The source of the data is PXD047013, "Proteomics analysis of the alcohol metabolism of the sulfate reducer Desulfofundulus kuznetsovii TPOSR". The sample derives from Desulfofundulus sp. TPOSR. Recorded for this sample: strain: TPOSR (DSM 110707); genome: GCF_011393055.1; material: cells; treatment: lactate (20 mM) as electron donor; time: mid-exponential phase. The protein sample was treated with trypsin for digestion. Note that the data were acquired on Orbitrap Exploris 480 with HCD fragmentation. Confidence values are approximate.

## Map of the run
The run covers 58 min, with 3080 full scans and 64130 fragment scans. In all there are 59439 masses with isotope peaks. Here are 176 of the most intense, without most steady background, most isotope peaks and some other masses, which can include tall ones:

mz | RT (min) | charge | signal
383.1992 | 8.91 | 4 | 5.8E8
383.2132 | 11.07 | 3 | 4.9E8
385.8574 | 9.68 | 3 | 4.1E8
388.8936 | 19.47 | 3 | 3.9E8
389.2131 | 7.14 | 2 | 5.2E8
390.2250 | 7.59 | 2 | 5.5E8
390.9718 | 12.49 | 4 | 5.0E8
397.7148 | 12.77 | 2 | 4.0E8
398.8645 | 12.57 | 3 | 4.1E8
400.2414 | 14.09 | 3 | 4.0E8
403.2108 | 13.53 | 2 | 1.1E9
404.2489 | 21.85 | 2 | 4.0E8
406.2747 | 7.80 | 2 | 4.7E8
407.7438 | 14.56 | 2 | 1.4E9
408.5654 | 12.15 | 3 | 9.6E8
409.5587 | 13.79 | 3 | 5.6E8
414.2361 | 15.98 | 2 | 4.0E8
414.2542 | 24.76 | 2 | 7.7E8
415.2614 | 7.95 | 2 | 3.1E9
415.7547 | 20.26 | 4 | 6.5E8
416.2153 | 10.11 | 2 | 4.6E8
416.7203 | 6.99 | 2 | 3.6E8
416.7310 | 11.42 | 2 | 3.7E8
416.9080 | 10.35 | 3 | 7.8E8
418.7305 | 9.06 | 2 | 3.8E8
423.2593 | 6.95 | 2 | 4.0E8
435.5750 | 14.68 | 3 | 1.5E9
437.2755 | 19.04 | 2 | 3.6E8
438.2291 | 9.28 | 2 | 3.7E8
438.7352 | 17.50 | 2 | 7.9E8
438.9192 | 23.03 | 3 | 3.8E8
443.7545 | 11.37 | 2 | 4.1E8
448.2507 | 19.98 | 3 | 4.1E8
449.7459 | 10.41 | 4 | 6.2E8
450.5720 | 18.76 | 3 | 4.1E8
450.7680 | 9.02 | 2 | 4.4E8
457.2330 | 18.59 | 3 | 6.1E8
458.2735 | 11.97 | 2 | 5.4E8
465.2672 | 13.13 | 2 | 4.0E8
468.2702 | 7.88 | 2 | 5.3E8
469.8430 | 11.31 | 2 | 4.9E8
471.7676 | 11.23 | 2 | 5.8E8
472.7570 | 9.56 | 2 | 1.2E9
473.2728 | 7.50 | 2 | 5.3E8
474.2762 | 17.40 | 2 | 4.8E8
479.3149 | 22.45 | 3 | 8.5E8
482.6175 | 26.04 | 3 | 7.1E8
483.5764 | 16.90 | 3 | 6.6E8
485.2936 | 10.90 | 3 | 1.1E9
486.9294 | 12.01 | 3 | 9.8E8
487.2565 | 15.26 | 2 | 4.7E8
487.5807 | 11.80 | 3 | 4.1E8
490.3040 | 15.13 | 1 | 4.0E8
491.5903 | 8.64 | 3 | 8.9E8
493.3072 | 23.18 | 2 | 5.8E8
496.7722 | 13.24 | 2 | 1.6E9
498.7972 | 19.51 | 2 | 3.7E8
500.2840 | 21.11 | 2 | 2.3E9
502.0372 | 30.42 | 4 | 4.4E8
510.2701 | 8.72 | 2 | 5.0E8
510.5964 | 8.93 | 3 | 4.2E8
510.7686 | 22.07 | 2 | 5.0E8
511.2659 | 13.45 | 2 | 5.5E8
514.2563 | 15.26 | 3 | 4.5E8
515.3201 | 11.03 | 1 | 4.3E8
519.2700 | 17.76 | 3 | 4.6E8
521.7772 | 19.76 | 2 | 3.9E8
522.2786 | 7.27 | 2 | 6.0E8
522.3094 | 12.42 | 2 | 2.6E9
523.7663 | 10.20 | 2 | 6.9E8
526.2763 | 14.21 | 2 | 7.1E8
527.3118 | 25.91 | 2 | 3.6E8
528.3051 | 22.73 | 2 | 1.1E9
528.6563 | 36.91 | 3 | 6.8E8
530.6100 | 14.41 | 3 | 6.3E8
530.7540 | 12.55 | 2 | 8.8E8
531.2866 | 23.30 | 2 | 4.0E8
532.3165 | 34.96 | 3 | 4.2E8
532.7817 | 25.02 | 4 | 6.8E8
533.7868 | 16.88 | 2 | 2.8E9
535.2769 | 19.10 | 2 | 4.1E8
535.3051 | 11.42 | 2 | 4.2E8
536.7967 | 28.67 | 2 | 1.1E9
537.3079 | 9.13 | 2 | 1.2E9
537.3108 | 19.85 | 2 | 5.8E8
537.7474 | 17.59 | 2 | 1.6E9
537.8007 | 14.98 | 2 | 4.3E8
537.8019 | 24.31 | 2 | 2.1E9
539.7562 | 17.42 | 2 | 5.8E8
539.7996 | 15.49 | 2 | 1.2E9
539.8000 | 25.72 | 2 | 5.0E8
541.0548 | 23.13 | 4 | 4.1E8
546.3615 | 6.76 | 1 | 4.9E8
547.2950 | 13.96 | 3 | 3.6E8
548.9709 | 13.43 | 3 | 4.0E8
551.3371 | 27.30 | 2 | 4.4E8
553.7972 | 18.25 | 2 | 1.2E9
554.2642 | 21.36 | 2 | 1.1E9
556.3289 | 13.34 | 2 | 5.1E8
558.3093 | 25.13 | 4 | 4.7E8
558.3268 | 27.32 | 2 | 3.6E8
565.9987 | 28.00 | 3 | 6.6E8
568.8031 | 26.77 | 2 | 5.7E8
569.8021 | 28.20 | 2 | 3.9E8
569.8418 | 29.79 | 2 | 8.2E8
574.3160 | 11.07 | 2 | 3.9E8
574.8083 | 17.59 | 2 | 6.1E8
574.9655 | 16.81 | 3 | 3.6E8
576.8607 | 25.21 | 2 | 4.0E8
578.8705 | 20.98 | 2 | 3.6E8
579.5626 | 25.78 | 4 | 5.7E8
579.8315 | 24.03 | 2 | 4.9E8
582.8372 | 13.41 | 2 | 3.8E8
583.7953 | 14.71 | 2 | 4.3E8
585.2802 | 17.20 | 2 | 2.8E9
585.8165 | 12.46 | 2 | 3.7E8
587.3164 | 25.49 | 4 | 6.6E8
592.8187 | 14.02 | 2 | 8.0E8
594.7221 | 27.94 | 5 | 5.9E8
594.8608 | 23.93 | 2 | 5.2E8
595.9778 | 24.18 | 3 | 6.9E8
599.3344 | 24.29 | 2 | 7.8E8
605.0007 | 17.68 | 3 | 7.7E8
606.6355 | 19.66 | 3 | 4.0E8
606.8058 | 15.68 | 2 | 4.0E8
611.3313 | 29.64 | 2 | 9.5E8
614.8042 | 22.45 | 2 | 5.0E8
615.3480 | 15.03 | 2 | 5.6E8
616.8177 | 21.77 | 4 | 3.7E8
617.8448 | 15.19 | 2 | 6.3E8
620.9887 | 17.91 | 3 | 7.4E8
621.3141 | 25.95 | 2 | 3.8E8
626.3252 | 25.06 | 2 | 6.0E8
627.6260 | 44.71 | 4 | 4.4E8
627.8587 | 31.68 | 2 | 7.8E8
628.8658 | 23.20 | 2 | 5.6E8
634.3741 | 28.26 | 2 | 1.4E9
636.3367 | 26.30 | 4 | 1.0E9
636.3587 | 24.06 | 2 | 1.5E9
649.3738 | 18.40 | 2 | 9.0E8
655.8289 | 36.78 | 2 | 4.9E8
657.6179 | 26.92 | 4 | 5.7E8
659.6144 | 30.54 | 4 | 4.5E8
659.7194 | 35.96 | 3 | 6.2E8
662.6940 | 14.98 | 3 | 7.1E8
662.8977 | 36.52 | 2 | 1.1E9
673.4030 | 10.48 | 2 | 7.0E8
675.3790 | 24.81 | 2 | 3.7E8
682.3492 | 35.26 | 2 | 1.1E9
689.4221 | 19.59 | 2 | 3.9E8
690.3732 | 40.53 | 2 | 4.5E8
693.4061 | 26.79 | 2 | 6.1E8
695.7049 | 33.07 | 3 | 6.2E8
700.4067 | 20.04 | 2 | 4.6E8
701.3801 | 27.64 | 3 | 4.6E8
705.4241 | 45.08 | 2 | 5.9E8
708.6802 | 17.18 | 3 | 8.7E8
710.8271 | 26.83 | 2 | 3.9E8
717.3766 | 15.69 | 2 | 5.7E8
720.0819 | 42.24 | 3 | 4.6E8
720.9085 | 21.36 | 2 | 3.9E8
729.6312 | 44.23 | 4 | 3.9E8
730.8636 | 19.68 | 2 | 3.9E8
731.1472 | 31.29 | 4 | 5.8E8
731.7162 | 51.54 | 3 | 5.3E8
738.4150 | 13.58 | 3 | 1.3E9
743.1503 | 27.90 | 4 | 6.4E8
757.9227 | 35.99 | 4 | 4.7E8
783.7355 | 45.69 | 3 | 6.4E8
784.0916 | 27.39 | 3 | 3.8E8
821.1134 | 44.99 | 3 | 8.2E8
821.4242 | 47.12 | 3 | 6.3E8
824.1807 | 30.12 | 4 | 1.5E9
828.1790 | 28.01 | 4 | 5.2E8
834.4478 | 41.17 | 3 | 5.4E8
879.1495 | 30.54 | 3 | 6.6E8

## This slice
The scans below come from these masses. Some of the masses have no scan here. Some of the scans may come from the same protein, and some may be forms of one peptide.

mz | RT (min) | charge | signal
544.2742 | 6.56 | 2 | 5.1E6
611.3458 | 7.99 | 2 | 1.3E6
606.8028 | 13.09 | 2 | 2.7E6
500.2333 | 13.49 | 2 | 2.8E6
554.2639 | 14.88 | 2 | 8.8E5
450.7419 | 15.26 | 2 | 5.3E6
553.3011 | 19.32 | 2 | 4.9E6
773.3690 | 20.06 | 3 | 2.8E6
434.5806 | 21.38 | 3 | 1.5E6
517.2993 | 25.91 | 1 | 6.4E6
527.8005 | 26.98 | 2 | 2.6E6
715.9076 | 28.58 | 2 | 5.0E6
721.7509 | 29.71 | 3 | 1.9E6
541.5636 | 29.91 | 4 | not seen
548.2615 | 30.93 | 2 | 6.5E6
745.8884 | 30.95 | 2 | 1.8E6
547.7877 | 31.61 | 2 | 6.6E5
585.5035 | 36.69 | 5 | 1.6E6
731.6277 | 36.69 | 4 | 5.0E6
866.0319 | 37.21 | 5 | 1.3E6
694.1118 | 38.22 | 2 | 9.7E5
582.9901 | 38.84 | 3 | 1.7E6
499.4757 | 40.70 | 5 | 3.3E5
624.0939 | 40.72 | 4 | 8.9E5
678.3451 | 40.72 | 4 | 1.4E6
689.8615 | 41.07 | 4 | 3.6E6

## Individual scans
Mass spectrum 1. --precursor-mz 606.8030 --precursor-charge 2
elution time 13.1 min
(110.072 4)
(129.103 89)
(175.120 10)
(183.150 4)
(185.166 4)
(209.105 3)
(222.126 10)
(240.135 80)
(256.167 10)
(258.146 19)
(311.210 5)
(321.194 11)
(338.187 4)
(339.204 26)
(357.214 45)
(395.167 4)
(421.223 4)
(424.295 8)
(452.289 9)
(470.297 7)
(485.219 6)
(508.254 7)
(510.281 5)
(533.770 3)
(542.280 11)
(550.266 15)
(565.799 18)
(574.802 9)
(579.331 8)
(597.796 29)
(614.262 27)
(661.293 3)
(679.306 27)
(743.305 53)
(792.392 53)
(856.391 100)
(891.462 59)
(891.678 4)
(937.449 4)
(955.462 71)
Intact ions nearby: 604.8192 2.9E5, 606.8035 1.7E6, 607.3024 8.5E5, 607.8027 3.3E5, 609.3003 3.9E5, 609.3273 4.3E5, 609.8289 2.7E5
Putative peptide: KEIEYEVM[Oxidation]R
Certainty: 0.95
Fragment assignments:
175.120: y1
240.135: b2-H2O
258.146: b2
421.223: y3
550.266: y4
574.802: precursor-CH4SO 2+
597.796: precursor-H2O 2+
792.392: b6
891.462: b7
937.449: y7-H2O
955.462: y7

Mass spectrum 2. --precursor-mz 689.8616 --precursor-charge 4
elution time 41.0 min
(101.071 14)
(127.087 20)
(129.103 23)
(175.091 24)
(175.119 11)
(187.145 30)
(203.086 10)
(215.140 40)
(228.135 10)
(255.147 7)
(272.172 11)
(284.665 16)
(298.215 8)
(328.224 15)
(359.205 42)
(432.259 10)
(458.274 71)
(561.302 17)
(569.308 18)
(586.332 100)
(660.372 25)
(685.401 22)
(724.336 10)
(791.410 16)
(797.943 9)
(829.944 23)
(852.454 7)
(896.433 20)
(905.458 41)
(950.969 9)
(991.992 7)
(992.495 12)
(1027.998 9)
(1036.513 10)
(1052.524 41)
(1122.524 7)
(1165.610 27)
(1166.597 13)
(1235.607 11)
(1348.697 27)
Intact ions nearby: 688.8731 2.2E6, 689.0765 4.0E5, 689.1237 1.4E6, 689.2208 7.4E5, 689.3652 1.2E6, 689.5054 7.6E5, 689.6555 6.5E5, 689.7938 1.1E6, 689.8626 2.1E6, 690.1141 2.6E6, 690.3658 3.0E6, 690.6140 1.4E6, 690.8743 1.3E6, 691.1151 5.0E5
Putative peptide: AMEIVHNTPELLKYMETAVQVSPR
Certainty: 0.90
Fragment assignments:
101.071: imm. Q
175.091: a2
175.119: y1
203.086: b2
228.135: int VQ
255.147: y2-NH3
272.172: y2
284.665: y5-H2O 2+
359.205: y3
458.274: y4
569.308: y5-NH3
586.332: y5
685.401: y6
896.433: b8
991.992: b17-H2O 2+
992.495: b17-H2O 2+ isotope
1027.998: b18-NH3 2+
1036.513: b18 2+
1122.524: b10
1235.607: b11
1348.697: b12

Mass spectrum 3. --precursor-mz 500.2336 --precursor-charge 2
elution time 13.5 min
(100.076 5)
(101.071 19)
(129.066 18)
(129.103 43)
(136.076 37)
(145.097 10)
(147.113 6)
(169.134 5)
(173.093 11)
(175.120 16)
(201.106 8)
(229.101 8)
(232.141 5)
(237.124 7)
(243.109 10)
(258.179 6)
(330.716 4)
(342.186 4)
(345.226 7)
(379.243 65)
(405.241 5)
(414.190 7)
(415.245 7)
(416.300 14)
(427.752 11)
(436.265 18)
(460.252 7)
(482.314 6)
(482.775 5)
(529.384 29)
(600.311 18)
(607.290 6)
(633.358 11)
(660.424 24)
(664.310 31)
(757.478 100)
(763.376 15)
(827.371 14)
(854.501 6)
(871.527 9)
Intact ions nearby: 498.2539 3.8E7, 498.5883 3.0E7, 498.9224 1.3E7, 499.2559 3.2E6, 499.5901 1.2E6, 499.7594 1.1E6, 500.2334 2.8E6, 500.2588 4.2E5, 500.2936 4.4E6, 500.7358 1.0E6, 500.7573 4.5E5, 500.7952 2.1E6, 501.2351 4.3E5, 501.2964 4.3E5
Putative peptide: ATYGM[Oxidation]DIGR
Certainty: 0.99
Fragment assignments:
136.076: imm. Y
145.097: a2
173.093: b2
175.120: y1
232.141: y2
345.226: y3
414.190: y7 2+
460.252: y4
600.311: y6-CH4SO
607.290: y5
664.310: y6
763.376: y7-CH4SO
827.371: y7

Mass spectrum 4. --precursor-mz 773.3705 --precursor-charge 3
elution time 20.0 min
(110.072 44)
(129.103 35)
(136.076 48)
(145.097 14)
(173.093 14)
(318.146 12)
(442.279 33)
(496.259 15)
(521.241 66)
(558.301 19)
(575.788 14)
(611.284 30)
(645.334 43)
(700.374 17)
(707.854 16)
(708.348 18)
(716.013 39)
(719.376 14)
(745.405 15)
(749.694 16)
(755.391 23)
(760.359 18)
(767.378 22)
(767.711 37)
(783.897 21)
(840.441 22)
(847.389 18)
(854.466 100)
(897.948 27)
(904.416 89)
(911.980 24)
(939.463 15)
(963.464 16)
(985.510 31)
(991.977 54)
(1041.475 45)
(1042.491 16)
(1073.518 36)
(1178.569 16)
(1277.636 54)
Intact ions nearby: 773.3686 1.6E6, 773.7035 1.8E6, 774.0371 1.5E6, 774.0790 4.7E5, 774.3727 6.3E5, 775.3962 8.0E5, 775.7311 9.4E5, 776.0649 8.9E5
Putative peptide: ATYGMDIGRNVVHGSDSPASAGR
Certainty: 0.99
Fragment assignments:
110.072: imm. H
136.076: imm. Y
145.097: a2
173.093: b2
318.146: b3-H2O
521.241: y11 2+
558.301: y6
645.334: y7
707.854: b13 2+
716.013: y21 3+
749.694: y22 3+
755.391: y15 2+
760.359: y8
767.378: precursor-H2O 3+
767.711: precursor-H2O 3+ isotope
783.897: y16 2+
840.441: y17 2+
847.389: y9
897.948: y18 2+
904.416: y10
963.464: y19 2+
991.977: y20 2+
1041.475: y11
1073.518: y21 2+
1178.569: b11
1277.636: b12

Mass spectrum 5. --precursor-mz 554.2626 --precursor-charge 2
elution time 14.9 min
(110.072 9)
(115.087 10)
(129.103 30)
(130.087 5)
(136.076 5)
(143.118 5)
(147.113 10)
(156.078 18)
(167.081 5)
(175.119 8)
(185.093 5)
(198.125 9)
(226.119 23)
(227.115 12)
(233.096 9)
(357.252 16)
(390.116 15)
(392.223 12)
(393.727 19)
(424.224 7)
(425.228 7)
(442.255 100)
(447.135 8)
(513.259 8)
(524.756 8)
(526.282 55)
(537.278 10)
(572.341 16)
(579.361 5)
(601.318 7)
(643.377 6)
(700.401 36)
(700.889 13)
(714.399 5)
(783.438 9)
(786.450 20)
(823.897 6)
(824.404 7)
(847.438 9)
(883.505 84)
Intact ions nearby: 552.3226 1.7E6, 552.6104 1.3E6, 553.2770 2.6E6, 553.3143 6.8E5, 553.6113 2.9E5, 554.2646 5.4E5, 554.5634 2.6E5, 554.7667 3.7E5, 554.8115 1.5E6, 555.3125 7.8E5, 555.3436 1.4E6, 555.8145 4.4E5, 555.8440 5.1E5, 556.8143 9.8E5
Putative peptide: EMM[Oxidation]GATNPLK
Certainty: 0.99
Fragment assignments:
129.103: y1-H2O
130.087: y1-NH3
147.113: y1
233.096: a2
357.252: y3
390.116: b3-H2O
392.223: y8-CH4SO 2+
424.224: y8 2+
447.135: b4-H2O
572.341: y5
643.377: y6
700.401: y7
783.438: y8-CH4SO
847.438: y8

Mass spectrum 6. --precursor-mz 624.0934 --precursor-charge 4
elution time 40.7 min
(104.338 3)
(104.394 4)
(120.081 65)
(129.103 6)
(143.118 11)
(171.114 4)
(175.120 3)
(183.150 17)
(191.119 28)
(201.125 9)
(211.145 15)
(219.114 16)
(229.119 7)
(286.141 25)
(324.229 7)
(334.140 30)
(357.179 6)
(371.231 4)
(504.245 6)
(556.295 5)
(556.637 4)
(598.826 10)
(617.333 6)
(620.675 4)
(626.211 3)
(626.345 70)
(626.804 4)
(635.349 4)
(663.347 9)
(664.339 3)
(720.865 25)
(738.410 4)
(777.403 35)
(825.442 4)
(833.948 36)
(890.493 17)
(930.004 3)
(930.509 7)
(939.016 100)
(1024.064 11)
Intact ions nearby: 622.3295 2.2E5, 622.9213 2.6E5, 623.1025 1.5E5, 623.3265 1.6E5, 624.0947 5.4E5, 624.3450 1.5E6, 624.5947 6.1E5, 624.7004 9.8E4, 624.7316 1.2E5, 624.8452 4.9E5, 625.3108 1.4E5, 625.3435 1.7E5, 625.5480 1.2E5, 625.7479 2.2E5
Putative peptide: FADLGIPLLIDEMRKNGAHLNR
Certainty: 0.99
Fragment assignments:
120.081: imm. F
143.118: int LG-CO
171.114: int LG
175.120: y1
183.150: int IP-CO
191.119: a2
201.125: int DL-CO
211.145: int IP
219.114: b2
229.119: int DL
286.141: int DLG
324.229: int IPL
334.140: b3
357.179: int ADLG
504.245: b5
556.295: y14 3+
598.826: y10 2+
617.333: b6
626.345: y16 3+
663.347: y11 2+
720.865: y12 2+
777.403: y13 2+
825.442: y14-NH3 2+
833.948: y14 2+
890.493: y15 2+
930.004: y16-H2O 2+
930.509: y16-NH3 2+
939.016: y16 2+
1024.064: y18 2+

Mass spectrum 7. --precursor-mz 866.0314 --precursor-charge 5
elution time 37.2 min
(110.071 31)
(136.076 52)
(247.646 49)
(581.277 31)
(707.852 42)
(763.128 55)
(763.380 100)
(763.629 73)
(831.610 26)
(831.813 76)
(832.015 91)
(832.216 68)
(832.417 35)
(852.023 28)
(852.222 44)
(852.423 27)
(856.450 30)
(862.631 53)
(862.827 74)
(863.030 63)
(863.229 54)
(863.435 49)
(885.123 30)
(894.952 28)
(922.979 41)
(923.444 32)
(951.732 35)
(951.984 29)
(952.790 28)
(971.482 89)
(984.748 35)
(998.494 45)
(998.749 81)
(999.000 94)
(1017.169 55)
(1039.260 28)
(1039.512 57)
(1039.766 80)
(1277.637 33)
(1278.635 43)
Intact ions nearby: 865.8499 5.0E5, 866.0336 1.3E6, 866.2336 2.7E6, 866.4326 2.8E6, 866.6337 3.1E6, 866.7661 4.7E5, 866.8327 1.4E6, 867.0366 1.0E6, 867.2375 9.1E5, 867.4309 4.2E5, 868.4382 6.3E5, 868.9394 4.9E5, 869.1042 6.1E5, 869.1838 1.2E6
Putative peptide: ATYGMDIGRNVVHGSDSPASAGREINLFFSPEELVDYRR
Certainty: 0.60
Fragment assignments:
110.071: imm. H
136.076: imm. Y
247.646: y3 2+
581.277: b11-NH3 2+
707.852: b13 2+
831.610: y37 5+
831.813: y37 5+ isotope
832.015: y37 5+ 2nd isotope
832.216: y37 5+ 3rd isotope
862.631: precursor-NH3 5+
862.827: precursor-NH3 5+ isotope
863.030: precursor-NH3 5+ 2nd isotope
863.229: precursor-NH3 5+ 3rd isotope
885.123: y23 3+
971.482: y26 3+
1017.169: y27 3+
1277.637: b12
1278.635: b12 isotope

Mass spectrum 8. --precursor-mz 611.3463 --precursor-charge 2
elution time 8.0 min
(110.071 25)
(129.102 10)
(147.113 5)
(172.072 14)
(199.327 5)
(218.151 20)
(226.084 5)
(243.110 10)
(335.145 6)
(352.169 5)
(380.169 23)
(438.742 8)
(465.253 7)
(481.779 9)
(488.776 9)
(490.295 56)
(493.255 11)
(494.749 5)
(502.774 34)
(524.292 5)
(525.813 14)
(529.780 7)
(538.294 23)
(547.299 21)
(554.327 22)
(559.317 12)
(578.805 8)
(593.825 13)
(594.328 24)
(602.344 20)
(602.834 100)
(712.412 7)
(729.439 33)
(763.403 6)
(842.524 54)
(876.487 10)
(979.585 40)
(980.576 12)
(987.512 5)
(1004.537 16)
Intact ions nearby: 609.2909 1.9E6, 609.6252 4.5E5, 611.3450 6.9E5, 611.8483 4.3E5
Putative peptide: NGAHLNRLQAK
Certainty: 0.99
Fragment assignments:
110.071: imm. H
129.102: y1-H2O
147.113: y1
172.072: b2
218.151: y2
226.084: b3-NH3
243.110: b3
380.169: b4
438.742: b8 2+
481.779: y8-NH3 2+
490.295: y8 2+
493.255: b5
502.774: b9 2+
525.813: y9 2+
529.780: b10-NH3 2+
538.294: b10 2+
554.327: y10 2+
602.344: precursor-H2O 2+
602.834: precursor-NH3 2+
712.412: y6-NH3
729.439: y6
763.403: b7
842.524: y7
876.487: b8
979.585: y8
987.512: b9-NH3
1004.537: b9

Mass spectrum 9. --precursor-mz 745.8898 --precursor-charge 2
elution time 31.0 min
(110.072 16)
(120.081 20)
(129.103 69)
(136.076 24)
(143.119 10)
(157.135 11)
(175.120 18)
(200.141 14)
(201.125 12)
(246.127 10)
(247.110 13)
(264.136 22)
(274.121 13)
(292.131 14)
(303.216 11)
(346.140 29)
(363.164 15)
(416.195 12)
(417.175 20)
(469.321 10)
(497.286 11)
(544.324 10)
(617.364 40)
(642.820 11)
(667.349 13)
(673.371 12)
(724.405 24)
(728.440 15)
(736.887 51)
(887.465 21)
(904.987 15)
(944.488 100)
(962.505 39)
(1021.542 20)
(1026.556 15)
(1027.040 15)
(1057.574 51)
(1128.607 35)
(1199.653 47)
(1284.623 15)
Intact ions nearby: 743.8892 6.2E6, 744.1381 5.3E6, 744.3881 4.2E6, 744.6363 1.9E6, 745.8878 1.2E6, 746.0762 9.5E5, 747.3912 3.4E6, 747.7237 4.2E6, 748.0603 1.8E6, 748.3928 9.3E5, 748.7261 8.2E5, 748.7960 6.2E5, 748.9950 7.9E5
Putative peptide: QYAALGYTLYATR
Certainty: 0.99
Fragment assignments:
136.076: imm. Y
175.120: y1
264.136: a2
274.121: b2-H2O
292.131: b2
346.140: b3-NH3
363.164: b3
416.195: b4-H2O
417.175: b4-NH3
724.405: y6
736.887: precursor-H2O 2+
887.465: y7
944.488: y8
1057.574: y9
1128.607: y10
1199.653: y11

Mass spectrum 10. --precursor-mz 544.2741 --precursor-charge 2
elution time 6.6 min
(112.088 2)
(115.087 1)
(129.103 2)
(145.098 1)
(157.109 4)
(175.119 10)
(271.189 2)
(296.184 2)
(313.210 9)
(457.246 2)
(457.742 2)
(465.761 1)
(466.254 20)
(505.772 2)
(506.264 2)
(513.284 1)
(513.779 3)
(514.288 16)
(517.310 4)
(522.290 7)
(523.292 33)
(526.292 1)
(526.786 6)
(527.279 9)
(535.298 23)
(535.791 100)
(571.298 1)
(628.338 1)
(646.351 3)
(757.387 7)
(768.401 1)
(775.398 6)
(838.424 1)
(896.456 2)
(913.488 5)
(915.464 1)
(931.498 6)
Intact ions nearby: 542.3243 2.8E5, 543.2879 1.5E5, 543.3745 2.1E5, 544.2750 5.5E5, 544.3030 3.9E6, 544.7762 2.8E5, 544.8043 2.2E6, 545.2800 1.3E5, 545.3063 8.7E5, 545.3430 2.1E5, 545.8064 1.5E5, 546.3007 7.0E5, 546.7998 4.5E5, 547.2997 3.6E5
Putative peptide: none found

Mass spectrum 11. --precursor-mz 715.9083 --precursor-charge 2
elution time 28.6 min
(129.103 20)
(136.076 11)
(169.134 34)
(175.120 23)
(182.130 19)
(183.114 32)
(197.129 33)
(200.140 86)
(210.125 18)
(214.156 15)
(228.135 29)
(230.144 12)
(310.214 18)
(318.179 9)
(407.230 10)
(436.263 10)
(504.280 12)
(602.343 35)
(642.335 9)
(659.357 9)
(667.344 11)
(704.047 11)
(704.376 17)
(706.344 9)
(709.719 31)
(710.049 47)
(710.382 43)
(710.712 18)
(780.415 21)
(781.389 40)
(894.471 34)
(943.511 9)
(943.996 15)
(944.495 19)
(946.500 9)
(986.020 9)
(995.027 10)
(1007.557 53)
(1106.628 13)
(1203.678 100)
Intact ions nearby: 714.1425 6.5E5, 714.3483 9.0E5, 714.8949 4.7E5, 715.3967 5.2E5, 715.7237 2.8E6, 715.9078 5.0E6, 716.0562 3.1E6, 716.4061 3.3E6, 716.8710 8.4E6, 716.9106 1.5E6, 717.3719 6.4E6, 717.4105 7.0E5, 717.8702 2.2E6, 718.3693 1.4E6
Putative peptide: QVPVLINYSVGNK
Certainty: 0.99
Fragment assignments:
129.103: y1-H2O
136.076: imm. Y
169.134: int VP-CO
197.129: int VP
200.140: a2
210.125: b2-H2O
228.135: b2
310.214: int PVL
318.179: y3
407.230: b4-NH3
504.280: y5
602.343: y11 2+
667.344: y6
781.389: y7
894.471: y8
1007.557: y9
1106.628: y10
1203.678: y11

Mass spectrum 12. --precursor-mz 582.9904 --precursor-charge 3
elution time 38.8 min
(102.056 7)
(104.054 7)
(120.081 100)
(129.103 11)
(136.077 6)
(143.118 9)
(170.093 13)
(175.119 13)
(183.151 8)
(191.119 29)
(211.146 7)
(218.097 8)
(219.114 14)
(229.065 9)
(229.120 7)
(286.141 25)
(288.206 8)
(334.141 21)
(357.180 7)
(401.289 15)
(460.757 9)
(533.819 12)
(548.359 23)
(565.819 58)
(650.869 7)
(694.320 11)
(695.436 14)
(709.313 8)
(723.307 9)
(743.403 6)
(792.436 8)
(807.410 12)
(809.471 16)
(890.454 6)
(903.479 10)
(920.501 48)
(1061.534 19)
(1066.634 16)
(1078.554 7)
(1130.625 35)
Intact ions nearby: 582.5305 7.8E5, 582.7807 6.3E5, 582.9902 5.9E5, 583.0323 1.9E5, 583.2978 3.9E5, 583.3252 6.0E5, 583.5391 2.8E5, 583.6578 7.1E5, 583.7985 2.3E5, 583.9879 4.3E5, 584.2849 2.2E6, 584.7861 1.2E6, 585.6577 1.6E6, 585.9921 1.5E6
Compared with scan 6, the neutral mass is about 746.40 Da lighter. Recurring here: that scan's b2 and b3. Shifted by that mass, divided by the ion's charge: that scan's y16 2+ to 565.819 (y9 2+ here), y18 2+ to 650.869 (y11 2+ here).
Putative peptide: FADLGIPLLIDEM[Oxidation]RK
Certainty: 0.99
Fragment assignments:
102.056: imm. E
104.054: imm. M
120.081: imm. F
129.103: y1-H2O
183.151: int IP-CO
191.119: a2
211.146: int IP
219.114: b2
229.120: int DL
286.141: int DLG
334.141: b3
357.180: int ADLG
533.819: y9-CH4SO 2+
565.819: y9 2+
650.869: y11 2+
694.320: y5
743.403: y6-CH4SO
807.410: y6
809.471: b8-H2O
920.501: y7
1066.634: y9-CH4SO
1130.625: y9

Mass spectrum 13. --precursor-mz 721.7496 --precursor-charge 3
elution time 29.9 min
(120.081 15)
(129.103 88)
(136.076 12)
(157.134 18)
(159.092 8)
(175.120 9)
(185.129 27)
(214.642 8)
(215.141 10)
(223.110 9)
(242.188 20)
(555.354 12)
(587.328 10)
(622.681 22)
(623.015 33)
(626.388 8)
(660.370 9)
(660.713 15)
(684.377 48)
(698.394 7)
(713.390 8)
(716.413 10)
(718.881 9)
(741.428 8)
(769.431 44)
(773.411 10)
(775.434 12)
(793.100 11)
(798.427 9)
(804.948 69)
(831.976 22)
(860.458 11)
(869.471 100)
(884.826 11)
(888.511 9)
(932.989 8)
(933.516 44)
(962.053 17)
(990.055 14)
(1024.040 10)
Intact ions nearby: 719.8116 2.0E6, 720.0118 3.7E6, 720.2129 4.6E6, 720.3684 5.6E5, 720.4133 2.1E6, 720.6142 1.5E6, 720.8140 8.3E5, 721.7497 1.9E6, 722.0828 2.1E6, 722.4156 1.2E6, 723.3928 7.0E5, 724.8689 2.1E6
Putative peptide: ALLKEAGIPILAEEVGGNRGR
Certainty: 0.90
Fragment assignments:
157.134: a2
175.120: y1
185.129: b2
242.188: int LK
555.354: b5
622.681: y18 3+
623.015: y18 3+ isotope
626.388: b6
684.377: y13 2+
716.413: b14-NH3 2+
769.431: y15 2+
804.948: y16 2+
860.458: y17-H2O 2+
869.471: y17 2+
888.511: b18 2+
933.516: y18 2+
990.055: y19 2+

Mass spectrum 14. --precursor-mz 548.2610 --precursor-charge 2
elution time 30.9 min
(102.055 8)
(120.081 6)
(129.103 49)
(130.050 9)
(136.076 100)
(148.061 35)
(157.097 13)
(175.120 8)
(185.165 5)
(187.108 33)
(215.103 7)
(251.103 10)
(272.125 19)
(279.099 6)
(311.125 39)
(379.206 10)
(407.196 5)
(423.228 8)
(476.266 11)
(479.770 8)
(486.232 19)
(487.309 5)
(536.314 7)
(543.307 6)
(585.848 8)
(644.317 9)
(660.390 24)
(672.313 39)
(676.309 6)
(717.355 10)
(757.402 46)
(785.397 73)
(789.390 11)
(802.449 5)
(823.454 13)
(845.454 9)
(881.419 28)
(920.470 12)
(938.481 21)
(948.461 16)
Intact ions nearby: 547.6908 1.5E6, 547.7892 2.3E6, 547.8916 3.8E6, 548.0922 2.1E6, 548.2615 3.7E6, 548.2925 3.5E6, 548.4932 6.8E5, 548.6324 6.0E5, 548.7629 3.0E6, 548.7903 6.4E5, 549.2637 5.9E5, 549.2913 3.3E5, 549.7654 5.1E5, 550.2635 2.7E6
Putative peptide: DVDRWIYE
Certainty: 0.99
Fragment assignments:
102.055: imm. E
130.050: y1-H2O
136.076: imm. Y
148.061: y1
187.108: a2
215.103: b2
311.125: y2
486.232: b4
644.317: a5
672.313: b5
757.402: a6
785.397: b6
881.419: y6
920.470: a7
948.461: b7
Likely co-fragmented peptide: RPDGSYIKFDENAAVIIKDDKSPR/5 at m/z 547.69, with y1 175.120, b6 676.309, y6 717.355, b7 789.390, y7 845.454

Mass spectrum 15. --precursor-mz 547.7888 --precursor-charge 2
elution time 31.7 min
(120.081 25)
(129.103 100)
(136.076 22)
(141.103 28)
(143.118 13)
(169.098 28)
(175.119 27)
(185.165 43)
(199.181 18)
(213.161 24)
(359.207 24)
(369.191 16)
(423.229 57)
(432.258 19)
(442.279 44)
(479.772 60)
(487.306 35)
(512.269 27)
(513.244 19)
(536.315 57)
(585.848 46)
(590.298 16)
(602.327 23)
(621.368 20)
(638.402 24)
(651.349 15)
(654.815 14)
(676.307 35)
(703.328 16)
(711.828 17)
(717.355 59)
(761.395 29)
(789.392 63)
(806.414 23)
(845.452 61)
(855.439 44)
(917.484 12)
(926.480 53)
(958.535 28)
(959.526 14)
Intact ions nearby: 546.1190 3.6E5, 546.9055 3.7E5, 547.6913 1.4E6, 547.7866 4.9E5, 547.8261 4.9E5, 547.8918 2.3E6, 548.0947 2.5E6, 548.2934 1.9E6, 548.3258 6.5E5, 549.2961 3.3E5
Putative peptide: APAGFDLTFR
Certainty: 0.99
Fragment assignments:
120.081: imm. F
141.103: a2
169.098: b2
175.119: y1
512.269: y9 2+
536.315: y4
651.349: y5
855.439: y7
926.480: y8

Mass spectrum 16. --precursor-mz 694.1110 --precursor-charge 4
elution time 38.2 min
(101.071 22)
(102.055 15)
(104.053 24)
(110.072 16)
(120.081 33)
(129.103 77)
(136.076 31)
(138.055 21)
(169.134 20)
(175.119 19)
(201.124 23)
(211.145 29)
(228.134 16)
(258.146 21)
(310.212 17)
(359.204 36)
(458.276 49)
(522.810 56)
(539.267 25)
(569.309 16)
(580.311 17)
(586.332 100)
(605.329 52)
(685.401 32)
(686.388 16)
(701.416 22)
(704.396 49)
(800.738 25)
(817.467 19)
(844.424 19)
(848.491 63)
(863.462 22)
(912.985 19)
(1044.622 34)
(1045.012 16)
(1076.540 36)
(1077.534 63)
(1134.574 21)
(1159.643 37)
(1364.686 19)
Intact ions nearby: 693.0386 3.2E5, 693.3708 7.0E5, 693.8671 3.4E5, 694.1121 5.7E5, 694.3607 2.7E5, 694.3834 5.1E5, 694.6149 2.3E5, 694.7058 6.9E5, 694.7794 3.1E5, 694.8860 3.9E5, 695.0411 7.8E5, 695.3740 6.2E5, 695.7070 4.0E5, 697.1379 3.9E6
Putative peptide: AM[Oxidation]EIVHNTPELLKYMETAVQVSPR via the M+1 peak
Certainty: 0.40
Alternatives: AMEIVHNTPELLKYM[Oxidation]ETAVQVSPR via the M+1 peak (prob. 0.40)
The fragments leave the site open.
Fragment assignments, assuming the first:
101.071: imm. Q
102.055: imm. E
104.053: imm. M
110.072: imm. H
136.076: imm. Y
175.119: y1
359.204: y3
458.276: y4
569.309: y5-NH3
586.332: y5
685.401: y6
1364.686: b12

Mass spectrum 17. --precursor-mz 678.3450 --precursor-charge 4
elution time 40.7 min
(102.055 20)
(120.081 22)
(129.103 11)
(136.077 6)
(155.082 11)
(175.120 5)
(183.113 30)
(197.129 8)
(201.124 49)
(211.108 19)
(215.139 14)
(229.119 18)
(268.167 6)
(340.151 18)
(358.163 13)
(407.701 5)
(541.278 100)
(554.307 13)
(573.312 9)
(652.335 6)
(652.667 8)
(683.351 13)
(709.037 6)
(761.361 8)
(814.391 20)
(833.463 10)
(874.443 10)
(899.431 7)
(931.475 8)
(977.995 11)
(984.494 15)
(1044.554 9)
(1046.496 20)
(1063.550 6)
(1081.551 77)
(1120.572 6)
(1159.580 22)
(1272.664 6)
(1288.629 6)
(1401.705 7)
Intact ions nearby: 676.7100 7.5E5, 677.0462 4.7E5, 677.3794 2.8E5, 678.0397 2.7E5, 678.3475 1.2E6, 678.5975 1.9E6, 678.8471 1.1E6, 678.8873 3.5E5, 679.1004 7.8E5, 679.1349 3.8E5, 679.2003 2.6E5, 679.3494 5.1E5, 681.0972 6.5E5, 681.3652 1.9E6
Putative peptide: EVEIDGIGDGRDIFIPGIMEHIER
Certainty: 0.90
Fragment assignments:
102.055: a1
120.081: imm. F
155.082: int PG
175.120: y1
201.124: a2
211.108: b2-H2O
229.119: b2
268.167: int IPG
340.151: b3-H2O
358.163: b3
407.701: y6 2+
541.278: y9 2+
554.307: y4
652.335: y17 3+
652.667: y17 3+ isotope
683.351: y5
709.037: y19 3+
814.391: y6
977.995: y17 2+
984.494: y8
1081.551: y9
1120.572: y20 2+

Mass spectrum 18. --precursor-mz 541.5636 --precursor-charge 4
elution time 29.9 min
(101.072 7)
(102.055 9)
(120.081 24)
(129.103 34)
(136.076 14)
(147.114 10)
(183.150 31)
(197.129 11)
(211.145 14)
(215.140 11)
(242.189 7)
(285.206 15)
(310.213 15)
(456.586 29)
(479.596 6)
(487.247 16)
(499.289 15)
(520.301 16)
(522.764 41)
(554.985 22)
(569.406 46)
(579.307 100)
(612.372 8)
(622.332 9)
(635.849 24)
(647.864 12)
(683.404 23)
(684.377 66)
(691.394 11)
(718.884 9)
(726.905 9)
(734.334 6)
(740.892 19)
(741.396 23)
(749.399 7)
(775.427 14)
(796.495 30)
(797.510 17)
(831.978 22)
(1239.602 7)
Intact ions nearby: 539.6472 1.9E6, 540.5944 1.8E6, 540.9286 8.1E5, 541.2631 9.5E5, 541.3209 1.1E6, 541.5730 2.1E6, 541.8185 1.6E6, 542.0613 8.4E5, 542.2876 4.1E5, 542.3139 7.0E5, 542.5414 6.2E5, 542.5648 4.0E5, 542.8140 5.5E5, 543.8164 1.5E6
Putative peptide: ALLKEAGIPILAEEVGGNRGR
Certainty: 0.90
Fragment assignments:
102.055: imm. E
183.150: int IP-CO
211.145: int IP
242.189: int LK
456.586: y13 3+
487.247: y9 2+
522.764: y10 2+
579.307: y11 2+
635.849: y12 2+
684.377: y13 2+
796.495: b8

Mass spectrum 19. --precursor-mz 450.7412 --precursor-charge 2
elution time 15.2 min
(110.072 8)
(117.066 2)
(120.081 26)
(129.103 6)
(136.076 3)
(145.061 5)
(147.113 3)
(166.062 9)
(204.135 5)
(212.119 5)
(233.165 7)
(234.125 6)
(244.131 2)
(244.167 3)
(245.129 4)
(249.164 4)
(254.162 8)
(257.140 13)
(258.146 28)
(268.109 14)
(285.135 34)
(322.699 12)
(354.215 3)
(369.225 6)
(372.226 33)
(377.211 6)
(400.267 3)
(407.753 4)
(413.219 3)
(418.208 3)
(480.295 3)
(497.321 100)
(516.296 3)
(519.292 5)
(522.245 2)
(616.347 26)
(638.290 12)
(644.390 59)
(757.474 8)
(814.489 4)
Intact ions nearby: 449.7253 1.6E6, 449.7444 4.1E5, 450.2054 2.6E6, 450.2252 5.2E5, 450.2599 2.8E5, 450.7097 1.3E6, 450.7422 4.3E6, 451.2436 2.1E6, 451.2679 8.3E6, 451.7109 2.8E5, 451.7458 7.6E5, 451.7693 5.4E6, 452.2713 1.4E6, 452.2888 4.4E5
Putative peptide: FHPFPAGK
Certainty: 0.99
Fragment assignments:
110.072: imm. H
120.081: imm. F
129.103: y1-H2O
147.113: y1
204.135: y2
257.140: a2
258.146: y3-NH3
285.135: b2
354.215: y4-H2O
372.226: y4
377.211: y7 2+
413.219: int PFPA
519.292: y5
616.347: y6

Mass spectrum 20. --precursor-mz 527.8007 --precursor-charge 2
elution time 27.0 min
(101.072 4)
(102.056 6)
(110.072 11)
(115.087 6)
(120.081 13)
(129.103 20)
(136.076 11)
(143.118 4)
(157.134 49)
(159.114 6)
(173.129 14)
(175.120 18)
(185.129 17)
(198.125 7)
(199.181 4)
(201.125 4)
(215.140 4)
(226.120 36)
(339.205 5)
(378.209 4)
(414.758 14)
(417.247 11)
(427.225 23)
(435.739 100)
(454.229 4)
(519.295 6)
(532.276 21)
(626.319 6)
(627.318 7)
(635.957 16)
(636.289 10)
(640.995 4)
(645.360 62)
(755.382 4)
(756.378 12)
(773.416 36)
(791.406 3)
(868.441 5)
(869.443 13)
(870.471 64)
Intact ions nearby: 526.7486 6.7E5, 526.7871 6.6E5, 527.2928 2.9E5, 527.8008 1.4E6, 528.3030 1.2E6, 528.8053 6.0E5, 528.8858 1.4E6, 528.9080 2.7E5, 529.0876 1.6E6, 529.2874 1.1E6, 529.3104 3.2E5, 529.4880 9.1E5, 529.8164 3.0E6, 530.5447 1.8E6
Putative peptide: ALPQIDLER
Certainty: 0.99
Fragment assignments:
101.072: imm. Q
102.056: imm. E
157.134: a2
175.120: y1
185.129: b2
198.125: int PQ-CO
226.120: int PQ
339.205: int LPQ
378.209: y6-H2O 2+
417.247: y3
427.225: y7-NH3 2+
435.739: y7 2+
454.229: int PQID
532.276: y4
645.360: y5
773.416: y6
870.471: y7

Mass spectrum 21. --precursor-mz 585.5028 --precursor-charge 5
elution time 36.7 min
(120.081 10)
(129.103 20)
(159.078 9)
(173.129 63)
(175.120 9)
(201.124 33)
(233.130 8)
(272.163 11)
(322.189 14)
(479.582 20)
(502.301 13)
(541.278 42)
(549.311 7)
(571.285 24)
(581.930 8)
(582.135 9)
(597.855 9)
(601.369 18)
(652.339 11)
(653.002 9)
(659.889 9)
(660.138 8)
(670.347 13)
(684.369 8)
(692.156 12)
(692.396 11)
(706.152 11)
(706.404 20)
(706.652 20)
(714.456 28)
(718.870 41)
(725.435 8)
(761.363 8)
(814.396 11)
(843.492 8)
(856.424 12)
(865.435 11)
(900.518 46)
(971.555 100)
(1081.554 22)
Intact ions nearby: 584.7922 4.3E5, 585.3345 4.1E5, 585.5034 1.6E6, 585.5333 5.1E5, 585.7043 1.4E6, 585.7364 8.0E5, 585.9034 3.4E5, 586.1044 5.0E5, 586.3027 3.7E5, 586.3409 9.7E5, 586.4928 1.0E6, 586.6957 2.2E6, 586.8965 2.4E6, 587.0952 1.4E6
Relative to scan 17, the neutral mass is about 213.13 Da heavier. Recurring here: scan 17's y1, y6, y9, y9 2+ and y17 3+. Shifted by that mass: scan 17's b3 to 571.285 (b5 here).
Putative peptide: GREVEIDGIGDGRDIFIPGIMEHIER
Certainty: 0.90
Fragment assignments:
120.081: imm. F
175.120: y1
541.278: y9 2+
571.285: b5
652.339: y17 3+
684.369: b6
814.396: y6
856.424: b8
865.435: b16 2+
1081.554: y9

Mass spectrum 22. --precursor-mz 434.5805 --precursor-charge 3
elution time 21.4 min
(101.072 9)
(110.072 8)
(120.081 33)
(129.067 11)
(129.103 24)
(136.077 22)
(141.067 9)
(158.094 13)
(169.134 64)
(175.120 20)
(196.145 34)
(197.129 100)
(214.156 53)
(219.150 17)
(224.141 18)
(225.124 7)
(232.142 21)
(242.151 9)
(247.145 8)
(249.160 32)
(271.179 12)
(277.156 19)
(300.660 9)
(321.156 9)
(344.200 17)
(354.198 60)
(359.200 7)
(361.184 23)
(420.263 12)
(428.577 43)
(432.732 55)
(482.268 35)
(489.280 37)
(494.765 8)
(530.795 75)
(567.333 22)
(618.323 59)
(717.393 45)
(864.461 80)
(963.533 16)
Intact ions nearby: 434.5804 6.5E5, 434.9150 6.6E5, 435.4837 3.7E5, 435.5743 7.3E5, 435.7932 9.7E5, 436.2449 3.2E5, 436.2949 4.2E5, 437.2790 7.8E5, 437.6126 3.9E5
Putative peptide: QLPVFVARD[Methyl]DK
Certainty: 0.35
Alternatives: QLPVFVARDD[Methyl]K (prob. 0.35); QLPVFVAR[Methyl]DDK (prob. 0.15)
The fragments leave the site open.
Fragment assignments, assuming the first:
101.072: a1
120.081: imm. F
129.103: y1-H2O
169.134: int PV-CO
197.129: int PV
214.156: a2
219.150: int VF-CO
224.141: b2-H2O
225.124: b2-NH3
242.151: b2
247.145: int VF
300.660: y5-H2O 2+
344.200: int PVF
354.198: y9 3+
359.200: y6 2+
420.263: b4-H2O
428.577: precursor-H2O 3+
432.732: y7 2+
482.268: y8 2+
530.795: y9 2+
567.333: b5-H2O
618.323: y5
717.393: y6
864.461: y7
963.533: y8

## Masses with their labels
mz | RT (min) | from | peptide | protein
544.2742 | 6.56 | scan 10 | unlabelled | -
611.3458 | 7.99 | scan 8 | NGAHLNRLQAK | cheD
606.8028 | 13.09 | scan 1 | KEIEYEVM[Oxidation]R | carB
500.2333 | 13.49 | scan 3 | ATYGM[Oxidation]DIGR | ndk
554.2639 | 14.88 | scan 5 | EMM[Oxidation]GATNPLK | ndk
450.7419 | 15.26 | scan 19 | FHPFPAGK | cheB
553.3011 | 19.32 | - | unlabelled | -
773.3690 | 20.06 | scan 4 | ATYGMDIGRNVVHGSDSPASAGR | ndk
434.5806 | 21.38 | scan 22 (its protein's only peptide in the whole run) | QLPVFVARD[Methyl]DK (site uncertain) | DNA methylase (A0A6N7IS57) (rests on one peptide)
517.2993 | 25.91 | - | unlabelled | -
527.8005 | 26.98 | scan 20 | ALPQIDLER | Type 3 secretion system ATPase (A0A1M6FXH8)
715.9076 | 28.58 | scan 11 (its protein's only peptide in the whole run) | QVPVLINYSVGNK | DNA methylase (A0A6N7IS57) (rests on one peptide)
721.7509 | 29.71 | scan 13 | ALLKEAGIPILAEEVGGNRGR | cheD
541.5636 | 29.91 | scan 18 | ALLKEAGIPILAEEVGGNRGR | cheD
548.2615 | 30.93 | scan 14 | DVDRWIYE | ndk
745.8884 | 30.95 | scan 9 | QYAALGYTLYATR | carB
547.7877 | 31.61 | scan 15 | APAGFDLTFR | cheB
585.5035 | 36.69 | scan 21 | GREVEIDGIGDGRDIFIPGIMEHIER | carB
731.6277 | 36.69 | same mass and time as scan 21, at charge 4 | GREVEIDGIGDGRDIFIPGIMEHIER | carB
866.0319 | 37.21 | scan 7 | ATYGMDIGRNVVHGSDSPASAGREINLFFSPEELVDYRR (uncertain) | ndk, if the peptide is right
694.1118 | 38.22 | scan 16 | AM[Oxidation]EIVHNTPELLKYMETAVQVSPR via the M+1 peak (only a guess) | carB, if the peptide is right
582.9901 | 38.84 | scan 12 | FADLGIPLLIDEM[Oxidation]RK | cheD
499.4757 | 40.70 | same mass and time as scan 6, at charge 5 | FADLGIPLLIDEMRKNGAHLNR | cheD
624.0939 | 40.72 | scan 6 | FADLGIPLLIDEMRKNGAHLNR | cheD
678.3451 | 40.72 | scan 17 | EVEIDGIGDGRDIFIPGIMEHIER | carB
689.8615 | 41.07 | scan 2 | AMEIVHNTPELLKYMETAVQVSPR | carB

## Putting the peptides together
- Scans 1, 2, 9, 17 and 21: 5 peptides of Carbamoyl phosphate synthase large chain (carB, A0A1M6J1Q2, Desulfofundulus thermosubterraneus). These scans cover residues 214-222, 718-741, 752-777 and 967-979 of its 1082 residues. Scan 16 may belong here too.
- Scans 3, 4, 5 and 14: 4 peptides of Nucleoside diphosphate kinase (ndk, A0A1M6DXY8, Desulfofundulus thermosubterraneus). These scans cover residues 86-95, 103-125 and 142-149 of its 149 residues. Scan 7 may belong here too.
- Scans 6, 8, 12, 13 and 18: 4 peptides of Probable chemoreceptor glutamine deamidase CheD (cheD, A0A1M6FV54, Desulfofundulus thermosubterraneus). These scans cover residues 72-97 and 126-146 of its 169 residues.
- Scans 11 and 22: 2 peptides of DNA methylase (GFC01_08440, A0A6N7IS57, Desulfofundulus thermobenzoicus). These scans cover residues 471-483 and 802-812 of its 1088 residues.
- Scans 15 and 19: 2 peptides of Protein-glutamate methylesterase/protein-glutamine glutaminase (cheB, A0A1M6K171, Desulfofundulus thermosubterraneus). These scans cover residues 139-146 and 327-336 of its 443 residues.